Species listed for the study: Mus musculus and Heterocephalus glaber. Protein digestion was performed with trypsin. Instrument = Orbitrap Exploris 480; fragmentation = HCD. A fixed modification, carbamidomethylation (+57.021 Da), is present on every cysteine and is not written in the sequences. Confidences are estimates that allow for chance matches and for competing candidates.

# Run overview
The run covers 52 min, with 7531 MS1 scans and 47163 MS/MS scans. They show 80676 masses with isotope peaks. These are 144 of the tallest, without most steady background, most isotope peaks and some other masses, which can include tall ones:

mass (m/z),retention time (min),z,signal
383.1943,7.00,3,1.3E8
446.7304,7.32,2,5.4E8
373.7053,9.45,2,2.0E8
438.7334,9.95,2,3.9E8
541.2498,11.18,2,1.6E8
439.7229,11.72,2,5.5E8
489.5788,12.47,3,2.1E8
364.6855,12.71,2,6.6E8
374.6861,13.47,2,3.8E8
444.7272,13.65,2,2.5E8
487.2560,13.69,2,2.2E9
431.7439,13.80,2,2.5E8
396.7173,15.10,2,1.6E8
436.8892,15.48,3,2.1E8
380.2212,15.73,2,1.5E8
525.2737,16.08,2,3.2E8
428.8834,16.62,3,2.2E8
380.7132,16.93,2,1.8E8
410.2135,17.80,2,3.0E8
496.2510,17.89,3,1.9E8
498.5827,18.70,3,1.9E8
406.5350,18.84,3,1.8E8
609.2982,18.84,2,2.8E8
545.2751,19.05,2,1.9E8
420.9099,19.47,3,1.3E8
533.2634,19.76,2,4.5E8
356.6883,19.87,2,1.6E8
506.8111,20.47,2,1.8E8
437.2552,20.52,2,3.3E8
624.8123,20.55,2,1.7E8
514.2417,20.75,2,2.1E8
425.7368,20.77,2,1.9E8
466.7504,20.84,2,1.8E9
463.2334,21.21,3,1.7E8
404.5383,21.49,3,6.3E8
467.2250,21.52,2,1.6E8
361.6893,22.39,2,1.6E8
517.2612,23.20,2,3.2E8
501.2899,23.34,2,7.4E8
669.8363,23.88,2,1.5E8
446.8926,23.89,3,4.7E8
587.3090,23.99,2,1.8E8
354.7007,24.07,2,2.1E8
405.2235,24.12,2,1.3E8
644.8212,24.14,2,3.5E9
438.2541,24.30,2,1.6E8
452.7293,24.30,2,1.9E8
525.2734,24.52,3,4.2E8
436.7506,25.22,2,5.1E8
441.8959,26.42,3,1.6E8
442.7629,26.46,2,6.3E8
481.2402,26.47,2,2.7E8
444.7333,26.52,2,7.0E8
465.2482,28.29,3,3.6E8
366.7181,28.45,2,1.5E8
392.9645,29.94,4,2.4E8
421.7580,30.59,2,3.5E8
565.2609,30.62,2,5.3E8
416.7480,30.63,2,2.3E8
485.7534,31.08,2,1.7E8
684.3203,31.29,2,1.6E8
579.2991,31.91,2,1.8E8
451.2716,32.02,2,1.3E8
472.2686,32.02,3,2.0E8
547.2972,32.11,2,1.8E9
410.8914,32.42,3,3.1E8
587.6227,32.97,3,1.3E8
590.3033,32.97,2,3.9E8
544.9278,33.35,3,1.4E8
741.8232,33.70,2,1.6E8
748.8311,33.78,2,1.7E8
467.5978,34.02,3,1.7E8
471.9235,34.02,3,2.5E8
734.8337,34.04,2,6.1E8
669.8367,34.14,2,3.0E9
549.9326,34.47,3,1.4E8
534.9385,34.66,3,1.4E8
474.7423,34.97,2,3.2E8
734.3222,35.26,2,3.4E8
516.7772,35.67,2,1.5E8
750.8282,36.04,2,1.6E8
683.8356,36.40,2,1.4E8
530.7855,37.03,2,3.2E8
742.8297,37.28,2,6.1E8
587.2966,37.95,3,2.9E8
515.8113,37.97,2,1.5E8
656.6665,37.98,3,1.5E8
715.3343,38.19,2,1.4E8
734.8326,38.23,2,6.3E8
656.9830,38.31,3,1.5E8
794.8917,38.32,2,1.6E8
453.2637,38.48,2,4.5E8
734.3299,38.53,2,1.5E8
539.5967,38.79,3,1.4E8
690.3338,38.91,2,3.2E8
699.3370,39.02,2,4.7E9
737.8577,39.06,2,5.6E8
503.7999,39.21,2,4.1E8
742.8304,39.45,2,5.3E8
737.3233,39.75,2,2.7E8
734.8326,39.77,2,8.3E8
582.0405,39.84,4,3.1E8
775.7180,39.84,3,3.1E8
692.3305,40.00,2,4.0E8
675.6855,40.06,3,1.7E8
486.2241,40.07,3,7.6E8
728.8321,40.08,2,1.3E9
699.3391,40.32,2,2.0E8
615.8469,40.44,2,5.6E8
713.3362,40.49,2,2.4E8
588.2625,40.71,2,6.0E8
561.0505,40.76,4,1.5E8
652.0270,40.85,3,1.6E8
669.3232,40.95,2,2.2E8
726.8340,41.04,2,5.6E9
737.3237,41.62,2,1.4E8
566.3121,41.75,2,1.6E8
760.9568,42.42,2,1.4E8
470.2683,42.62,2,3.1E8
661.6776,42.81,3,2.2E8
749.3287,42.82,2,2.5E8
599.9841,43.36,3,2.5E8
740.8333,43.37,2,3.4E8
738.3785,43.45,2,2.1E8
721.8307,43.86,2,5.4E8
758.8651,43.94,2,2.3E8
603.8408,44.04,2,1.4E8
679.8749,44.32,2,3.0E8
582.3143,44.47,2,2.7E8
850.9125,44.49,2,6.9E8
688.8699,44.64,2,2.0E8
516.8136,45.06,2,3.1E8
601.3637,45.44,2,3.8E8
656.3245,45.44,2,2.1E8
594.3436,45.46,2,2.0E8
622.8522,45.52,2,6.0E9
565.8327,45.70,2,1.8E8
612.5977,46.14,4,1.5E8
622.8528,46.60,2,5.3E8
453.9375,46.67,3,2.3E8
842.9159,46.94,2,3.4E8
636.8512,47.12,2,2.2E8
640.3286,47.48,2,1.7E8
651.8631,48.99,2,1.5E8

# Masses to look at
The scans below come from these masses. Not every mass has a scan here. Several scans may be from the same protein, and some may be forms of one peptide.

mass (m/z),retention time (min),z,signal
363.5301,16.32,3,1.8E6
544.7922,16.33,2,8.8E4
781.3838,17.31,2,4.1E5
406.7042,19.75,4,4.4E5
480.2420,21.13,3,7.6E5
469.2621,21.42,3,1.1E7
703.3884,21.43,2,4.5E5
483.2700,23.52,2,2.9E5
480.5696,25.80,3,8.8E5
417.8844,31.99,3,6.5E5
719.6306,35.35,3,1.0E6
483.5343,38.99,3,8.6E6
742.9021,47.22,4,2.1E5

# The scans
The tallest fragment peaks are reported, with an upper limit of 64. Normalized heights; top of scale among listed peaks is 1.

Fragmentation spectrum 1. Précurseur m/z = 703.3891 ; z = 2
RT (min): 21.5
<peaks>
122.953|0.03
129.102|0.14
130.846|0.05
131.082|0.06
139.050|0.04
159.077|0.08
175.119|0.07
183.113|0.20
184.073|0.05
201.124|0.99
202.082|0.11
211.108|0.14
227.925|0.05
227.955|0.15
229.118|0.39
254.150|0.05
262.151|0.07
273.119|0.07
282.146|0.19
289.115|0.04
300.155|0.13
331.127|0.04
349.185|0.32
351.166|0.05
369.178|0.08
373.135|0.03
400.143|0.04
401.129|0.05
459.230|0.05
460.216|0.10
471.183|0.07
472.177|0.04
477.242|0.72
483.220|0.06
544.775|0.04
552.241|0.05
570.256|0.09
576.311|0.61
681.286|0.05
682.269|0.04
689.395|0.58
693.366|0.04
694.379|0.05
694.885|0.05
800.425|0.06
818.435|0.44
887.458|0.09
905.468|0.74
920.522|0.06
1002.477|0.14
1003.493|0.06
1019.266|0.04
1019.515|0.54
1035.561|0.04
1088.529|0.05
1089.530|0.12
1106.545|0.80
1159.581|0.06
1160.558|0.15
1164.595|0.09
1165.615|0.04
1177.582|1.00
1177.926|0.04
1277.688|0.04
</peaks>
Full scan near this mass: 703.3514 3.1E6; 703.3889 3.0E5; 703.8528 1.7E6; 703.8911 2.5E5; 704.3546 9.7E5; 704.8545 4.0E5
Peak labels: 129.102 -> y1-H2O, 693.366 -> y6, 694.379 -> prec-H2O++, 694.885 -> prec-NH3++, 920.522 -> y8, 1035.561 -> y9, 1164.595 -> y10, 1277.688 -> y11
Top candidate: KLEDVKNSPTFK (0.90)

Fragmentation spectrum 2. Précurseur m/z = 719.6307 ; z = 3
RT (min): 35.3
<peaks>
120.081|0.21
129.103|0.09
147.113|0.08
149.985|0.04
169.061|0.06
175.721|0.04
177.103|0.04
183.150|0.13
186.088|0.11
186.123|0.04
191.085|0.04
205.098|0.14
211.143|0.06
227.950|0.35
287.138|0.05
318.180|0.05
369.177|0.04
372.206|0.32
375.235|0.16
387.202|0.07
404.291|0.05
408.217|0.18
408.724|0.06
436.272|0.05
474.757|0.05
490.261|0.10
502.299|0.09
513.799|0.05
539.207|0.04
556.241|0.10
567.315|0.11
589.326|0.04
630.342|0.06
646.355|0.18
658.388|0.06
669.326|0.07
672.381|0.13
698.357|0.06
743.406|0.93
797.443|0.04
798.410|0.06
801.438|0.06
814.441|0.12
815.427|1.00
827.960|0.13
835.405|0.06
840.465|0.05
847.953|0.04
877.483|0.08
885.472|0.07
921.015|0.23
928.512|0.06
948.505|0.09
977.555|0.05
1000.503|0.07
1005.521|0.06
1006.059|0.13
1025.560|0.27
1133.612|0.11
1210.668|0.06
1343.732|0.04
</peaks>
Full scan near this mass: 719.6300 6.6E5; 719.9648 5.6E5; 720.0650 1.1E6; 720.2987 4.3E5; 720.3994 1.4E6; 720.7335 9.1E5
Peak labels: none
Top candidate: unidentified

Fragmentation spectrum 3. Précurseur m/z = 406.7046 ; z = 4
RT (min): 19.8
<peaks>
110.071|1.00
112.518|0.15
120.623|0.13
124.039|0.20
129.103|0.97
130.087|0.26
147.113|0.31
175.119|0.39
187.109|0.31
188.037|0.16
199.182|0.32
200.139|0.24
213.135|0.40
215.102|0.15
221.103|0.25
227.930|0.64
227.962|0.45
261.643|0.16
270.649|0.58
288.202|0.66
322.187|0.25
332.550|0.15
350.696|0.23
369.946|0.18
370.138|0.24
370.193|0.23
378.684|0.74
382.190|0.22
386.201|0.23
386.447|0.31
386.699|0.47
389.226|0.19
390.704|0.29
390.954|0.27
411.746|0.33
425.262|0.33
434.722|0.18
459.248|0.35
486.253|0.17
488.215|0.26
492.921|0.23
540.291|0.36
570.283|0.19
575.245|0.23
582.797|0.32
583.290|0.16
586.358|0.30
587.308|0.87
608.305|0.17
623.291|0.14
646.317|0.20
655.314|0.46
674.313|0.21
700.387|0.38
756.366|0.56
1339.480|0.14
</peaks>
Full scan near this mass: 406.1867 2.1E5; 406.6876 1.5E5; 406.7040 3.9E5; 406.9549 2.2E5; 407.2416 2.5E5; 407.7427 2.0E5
Peak labels: none
Top candidate: not identified

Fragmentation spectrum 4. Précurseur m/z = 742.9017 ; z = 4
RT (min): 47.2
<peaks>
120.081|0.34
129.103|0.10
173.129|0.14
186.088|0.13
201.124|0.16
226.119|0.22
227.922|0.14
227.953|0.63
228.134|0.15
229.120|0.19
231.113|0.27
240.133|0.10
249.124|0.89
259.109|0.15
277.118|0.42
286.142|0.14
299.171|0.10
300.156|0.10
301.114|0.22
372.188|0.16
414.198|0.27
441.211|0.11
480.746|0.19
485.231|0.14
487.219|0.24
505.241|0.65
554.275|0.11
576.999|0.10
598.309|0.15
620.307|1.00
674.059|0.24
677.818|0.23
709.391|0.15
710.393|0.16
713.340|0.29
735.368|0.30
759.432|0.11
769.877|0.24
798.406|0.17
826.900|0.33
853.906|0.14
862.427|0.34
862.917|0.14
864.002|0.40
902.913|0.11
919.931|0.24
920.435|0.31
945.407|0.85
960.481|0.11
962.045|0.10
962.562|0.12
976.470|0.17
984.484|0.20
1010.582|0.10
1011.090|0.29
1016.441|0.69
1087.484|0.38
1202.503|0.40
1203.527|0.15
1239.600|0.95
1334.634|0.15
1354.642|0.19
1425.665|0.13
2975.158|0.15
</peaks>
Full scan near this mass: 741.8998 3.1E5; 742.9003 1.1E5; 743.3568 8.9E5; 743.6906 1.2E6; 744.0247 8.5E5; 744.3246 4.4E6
Peak labels: none
Top candidate: no peptide assigned

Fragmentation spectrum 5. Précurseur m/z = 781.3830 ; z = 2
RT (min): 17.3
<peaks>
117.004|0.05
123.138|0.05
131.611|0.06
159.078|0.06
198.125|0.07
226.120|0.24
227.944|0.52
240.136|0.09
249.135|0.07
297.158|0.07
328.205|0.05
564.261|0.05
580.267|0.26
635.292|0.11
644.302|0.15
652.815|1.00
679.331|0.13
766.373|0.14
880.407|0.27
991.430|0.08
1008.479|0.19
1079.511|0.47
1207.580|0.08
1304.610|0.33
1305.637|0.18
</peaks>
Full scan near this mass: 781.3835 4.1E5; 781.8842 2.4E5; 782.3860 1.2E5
Peak labels: 159.078 -> b2, 198.125 -> internal-PQ-CO, 226.120 -> internal-PQ, 240.136 -> b3-H2O, 297.158 -> internal-PQA, 580.267 -> y6, 644.302 -> y13-NH3++, 652.815 -> y13++, 679.331 -> y7, 766.373 -> y8, 880.407 -> y9, 991.430 -> y10-NH3, 1008.479 -> y10, 1079.511 -> y11, 1207.580 -> y12, 1304.610 -> y13
Top candidate: ASVPQAQNSVSSGSSR (0.99)

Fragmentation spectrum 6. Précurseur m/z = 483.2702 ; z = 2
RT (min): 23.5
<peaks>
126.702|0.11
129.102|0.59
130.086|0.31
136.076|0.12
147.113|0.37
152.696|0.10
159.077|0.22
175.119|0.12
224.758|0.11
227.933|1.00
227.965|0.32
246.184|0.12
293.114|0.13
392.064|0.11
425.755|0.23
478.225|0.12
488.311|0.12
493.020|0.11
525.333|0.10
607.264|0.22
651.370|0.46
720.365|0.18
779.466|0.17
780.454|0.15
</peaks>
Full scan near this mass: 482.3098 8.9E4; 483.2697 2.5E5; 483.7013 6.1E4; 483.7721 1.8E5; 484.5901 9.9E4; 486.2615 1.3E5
Peak labels: 129.102 -> y1-H2O, 130.086 -> y1-NH3, 136.076 -> imm(Y), 147.113 -> y1, 159.077 -> a2, 246.184 -> y2, 293.114 -> internal-YE, 425.755 -> y7++, 478.225 -> b4, 488.311 -> y4, 607.264 -> b5, 651.370 -> y5, 720.365 -> b6, 779.466 -> y6
Top candidate: DAKYELVK (0.99)

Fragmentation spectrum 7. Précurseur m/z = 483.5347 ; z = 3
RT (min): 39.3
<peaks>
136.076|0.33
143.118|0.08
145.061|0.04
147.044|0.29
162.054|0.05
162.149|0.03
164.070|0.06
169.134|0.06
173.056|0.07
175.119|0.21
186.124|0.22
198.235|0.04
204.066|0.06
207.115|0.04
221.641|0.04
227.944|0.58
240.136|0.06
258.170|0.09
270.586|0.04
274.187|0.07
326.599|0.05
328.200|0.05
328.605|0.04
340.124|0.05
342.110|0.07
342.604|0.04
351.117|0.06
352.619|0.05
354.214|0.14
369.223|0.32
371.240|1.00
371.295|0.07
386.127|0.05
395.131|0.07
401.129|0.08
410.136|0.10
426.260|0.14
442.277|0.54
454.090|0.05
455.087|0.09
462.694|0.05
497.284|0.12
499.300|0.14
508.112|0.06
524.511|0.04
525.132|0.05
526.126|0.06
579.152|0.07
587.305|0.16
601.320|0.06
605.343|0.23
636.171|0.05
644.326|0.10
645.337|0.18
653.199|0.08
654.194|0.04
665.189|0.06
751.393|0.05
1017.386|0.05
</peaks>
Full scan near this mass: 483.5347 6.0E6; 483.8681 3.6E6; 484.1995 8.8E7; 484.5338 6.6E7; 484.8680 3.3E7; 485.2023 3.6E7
Peak labels: none
Top candidate: none found

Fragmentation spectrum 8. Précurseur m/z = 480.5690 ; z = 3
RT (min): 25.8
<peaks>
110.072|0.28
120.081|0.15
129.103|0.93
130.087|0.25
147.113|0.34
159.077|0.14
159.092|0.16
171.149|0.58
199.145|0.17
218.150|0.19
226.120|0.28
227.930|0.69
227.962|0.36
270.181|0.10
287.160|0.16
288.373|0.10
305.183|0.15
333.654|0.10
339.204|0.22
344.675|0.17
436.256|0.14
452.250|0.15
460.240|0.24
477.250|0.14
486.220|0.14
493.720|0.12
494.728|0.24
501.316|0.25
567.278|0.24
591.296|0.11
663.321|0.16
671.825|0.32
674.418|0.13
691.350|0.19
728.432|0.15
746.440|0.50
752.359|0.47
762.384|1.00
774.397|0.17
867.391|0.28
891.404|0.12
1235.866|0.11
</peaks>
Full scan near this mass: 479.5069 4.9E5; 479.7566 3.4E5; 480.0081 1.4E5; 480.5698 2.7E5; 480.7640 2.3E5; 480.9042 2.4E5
Peak labels: 110.072 -> imm(H), 120.081 -> imm(F), 129.103 -> y1-H2O, 130.087 -> y1-NH3, 147.113 -> y1, 218.150 -> y2, 287.160 -> b5++, 305.183 -> y3, 339.204 -> internal-PQL, 344.675 -> b6++, 436.256 -> b4, 452.250 -> y4, 486.220 -> b9-NH3++, 493.720 -> y9-H2O++, 494.728 -> b9++, 567.278 -> y5, 671.825 -> y12++, 752.359 -> y7, 867.391 -> y8
Top candidate: PPQLHN(deam)GQDFSAK (0.99)

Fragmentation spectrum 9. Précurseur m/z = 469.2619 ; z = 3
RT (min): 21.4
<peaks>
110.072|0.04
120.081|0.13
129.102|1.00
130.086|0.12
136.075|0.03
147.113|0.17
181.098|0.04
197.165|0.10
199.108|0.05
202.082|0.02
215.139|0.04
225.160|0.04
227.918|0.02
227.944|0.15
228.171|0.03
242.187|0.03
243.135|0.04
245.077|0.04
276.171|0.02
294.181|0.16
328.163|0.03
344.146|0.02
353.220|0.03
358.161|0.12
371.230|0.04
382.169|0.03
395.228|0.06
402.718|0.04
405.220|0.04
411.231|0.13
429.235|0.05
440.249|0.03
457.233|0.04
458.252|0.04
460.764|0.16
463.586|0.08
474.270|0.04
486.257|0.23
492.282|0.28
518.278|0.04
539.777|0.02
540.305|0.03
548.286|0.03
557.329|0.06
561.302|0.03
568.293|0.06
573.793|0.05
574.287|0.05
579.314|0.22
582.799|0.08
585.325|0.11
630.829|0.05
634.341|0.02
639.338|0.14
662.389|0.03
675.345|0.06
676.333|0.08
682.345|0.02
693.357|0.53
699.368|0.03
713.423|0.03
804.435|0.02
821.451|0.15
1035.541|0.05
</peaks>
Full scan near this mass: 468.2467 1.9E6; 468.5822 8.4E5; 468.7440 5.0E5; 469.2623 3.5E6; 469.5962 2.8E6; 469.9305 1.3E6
Peak labels: 120.081 -> imm(F), 129.102 -> y1-H2O, 130.086 -> y1-NH3, 147.113 -> y1, 181.098 -> internal-PT-H2O, 199.108 -> internal-PT, 202.082 -> internal-NS, 215.139 -> internal-LE-CO, 225.160 -> b2-NH3, 228.171 -> internal-VK, 242.187 -> b2, 243.135 -> internal-LE, 245.077 -> internal-ED, 276.171 -> y2-H2O, 294.181 -> y2, 344.146 -> internal-EDV, 353.220 -> b3-H2O, 358.161 -> internal-LED, 371.230 -> b3, 395.228 -> y3, 402.718 -> y7-NH3++, 411.231 -> y7++, 457.233 -> internal-LEDV, 460.764 -> y8++, 463.586 -> prec-NH3+++, 474.270 -> y4-H2O, 486.257 -> b4, 492.282 -> y4, 518.278 -> y9++, 548.286 -> b10-NH3++, 557.329 -> a5, 561.302 -> y5-H2O, 568.293 -> b5-NH3, 573.793 -> y10-H2O++, 574.287 -> y10-NH3++, 579.314 -> y5, 582.799 -> y10++, 585.325 -> b5, 630.829 -> y11-NH3++, 639.338 -> y11++, 675.345 -> y6-H2O, 676.333 -> y6-NH3, 693.357 -> y6, 713.423 -> b6, 821.451 -> y7, 1035.541 -> y9
Top candidate: KLEDVKNSPTFK (0.99)

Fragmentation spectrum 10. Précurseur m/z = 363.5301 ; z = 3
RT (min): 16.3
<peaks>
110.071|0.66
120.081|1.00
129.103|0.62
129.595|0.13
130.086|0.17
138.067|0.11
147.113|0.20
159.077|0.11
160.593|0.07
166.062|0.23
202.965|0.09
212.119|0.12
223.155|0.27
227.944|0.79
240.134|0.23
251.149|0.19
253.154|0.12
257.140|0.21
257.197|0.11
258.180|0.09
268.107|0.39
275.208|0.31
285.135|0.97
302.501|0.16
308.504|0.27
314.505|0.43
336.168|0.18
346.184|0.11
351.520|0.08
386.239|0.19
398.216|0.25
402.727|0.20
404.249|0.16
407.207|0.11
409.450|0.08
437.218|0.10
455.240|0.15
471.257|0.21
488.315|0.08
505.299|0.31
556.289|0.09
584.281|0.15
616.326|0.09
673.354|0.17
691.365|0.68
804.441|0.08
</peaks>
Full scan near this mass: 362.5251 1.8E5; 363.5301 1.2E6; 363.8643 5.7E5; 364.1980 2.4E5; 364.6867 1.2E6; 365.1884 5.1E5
Peak labels: 110.071 -> imm(H), 120.081 -> imm(F), 129.103 -> y1-H2O, 129.595 -> y2-NH3++, 130.086 -> y1-NH3, 147.113 -> y1, 223.155 -> internal-HI-CO, 251.149 -> internal-HI, 253.154 -> y4++, 257.140 -> a2, 257.197 -> y2-H2O, 258.180 -> y2-NH3, 275.208 -> y2, 285.135 -> b2, 314.505 -> y8+++, 346.184 -> y6++, 386.239 -> y3-H2O, 398.216 -> b3, 402.727 -> y7++, 404.249 -> y3, 437.218 -> internal-HIGE, 455.240 -> b4, 471.257 -> y8++, 505.299 -> y4, 556.289 -> a5, 584.281 -> b5, 616.326 -> y5-H2O, 673.354 -> y6-H2O, 691.365 -> y6, 804.441 -> y7
Top candidate: FHIGETEKK (0.99)

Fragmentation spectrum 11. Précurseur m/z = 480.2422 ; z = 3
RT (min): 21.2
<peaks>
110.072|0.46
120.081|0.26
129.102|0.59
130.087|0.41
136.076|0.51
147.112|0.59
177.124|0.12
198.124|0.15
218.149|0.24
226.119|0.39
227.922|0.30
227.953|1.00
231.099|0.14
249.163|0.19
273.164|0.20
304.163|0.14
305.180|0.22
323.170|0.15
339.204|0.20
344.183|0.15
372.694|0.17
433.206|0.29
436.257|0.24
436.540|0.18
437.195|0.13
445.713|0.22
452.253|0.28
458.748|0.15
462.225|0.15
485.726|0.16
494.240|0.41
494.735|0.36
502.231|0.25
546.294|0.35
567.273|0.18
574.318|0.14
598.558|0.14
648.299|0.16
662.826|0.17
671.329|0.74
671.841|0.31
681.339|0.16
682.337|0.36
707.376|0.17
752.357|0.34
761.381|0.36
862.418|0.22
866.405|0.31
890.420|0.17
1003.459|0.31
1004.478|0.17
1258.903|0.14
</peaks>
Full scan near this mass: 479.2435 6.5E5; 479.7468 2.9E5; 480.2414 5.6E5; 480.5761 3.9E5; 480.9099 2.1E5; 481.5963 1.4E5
Compared with scan 8, the neutral mass is about 0.98 Da lighter. Recurring here: scan 8's b4, y1, y2, y3, y4, y5 and y7. Shifted by that mass, divided by the ion's charge: that scan's b6++ to 344.183, b9++ to 494.240, y8 to 866.405, y12++ to 671.329.
Peak labels: 110.072 -> imm(H), 120.081 -> imm(F), 129.102 -> y1-H2O, 130.087 -> y1-NH3, 147.112 -> y1, 198.124 -> internal-PQ-CO, 218.149 -> y2, 226.119 -> internal-PQ, 305.180 -> y3, 323.170 -> b3, 339.204 -> internal-PQL, 344.183 -> b6++, 372.694 -> b7++, 436.257 -> b4, 452.253 -> y4, 485.726 -> b9-NH3++, 494.240 -> b9++, 502.231 -> y9++, 567.273 -> y5, 662.826 -> y12-NH3++, 671.329 -> y12++, 752.357 -> y7, 866.405 -> y8, 1003.459 -> y9
Top candidate: PPQLHNGQDFSAK (0.99)

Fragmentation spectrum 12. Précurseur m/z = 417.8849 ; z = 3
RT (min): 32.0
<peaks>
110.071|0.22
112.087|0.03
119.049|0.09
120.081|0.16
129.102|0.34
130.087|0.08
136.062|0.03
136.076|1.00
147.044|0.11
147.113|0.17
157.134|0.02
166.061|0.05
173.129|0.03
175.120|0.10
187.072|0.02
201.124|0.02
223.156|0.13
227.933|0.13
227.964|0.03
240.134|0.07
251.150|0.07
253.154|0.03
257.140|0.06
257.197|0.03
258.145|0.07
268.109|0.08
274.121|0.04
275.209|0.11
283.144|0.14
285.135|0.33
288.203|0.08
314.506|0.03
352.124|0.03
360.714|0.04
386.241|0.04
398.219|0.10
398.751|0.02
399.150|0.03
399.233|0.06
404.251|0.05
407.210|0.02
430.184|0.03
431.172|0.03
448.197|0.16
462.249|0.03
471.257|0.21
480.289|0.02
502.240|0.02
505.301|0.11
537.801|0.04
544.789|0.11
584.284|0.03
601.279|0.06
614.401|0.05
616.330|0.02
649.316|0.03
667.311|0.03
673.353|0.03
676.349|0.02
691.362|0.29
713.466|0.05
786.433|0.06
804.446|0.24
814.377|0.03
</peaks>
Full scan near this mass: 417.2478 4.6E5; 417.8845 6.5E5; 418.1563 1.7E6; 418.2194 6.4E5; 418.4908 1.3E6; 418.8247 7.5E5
Relative to scan 10, this peptide measures about 163.06 Da heavier. The peaks in common include that scan's y2, y3, y4, y4++, y6, y7, y8++ and y8+++. Moved by the same mass: scan 10's b2 to 448.197 (b3 here).
Peak labels: 110.071 -> imm(H), 120.081 -> imm(F), 129.102 -> y1-H2O, 130.087 -> y1-NH3, 136.076 -> imm(Y), 147.113 -> y1, 187.072 -> internal-GE, 223.156 -> internal-HI-CO, 240.134 -> internal-EK-H2O, 251.150 -> internal-HI, 253.154 -> y4++, 257.140 -> internal-FH-CO, 257.197 -> y2-H2O, 258.145 -> internal-EK, 275.209 -> y2, 283.144 -> a2, 285.135 -> internal-FH, 314.506 -> y8+++, 386.241 -> y3-H2O, 398.219 -> internal-FHI, 404.251 -> y3, 430.184 -> b3-H2O, 448.197 -> b3, 462.249 -> y8-H2O++, 471.257 -> y8++, 505.301 -> y4, 544.789 -> y9++, 616.330 -> y5-H2O, 673.353 -> y6-H2O, 691.362 -> y6, 786.433 -> y7-H2O, 804.446 -> y7
Top candidate: YFHIGETEKK (0.99)

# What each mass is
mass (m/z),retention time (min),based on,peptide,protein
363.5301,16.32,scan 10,FHIGETEKK,Tmed9
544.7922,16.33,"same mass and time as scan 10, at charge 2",FHIGETEKK,Tmed9
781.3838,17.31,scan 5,ASVPQAQNSVSSGSSR,STOML2
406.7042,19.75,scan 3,unknown,-
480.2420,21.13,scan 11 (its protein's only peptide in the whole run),PPQLHNGQDFSAK,Pck1 (rests on one peptide)
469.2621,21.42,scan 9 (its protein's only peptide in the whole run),KLEDVKNSPTFK,Tumor protein D52 (G5BAJ5) (rests on one peptide)
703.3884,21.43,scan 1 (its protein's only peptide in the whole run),KLEDVKNSPTFK,Tumor protein D52 (G5BAJ5) (rests on one peptide)
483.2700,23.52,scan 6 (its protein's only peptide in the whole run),DAKYELVK,Psmd5 (rests on one peptide)
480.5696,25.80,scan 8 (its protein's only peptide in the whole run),PPQLHN(deam)GQDFSAK,Pck1 (rests on one peptide)
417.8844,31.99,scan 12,YFHIGETEKK,Tmed9
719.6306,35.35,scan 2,unknown,-
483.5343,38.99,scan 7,unknown,-
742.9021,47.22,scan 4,unknown,-

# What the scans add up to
- Scans 10 and 12: 2 peptides of Transmembrane emp24 domain-containing protein 9 (Tmed9, Q99KF1, Mus musculus). These scans cover residues 39-48 of its 235 residues.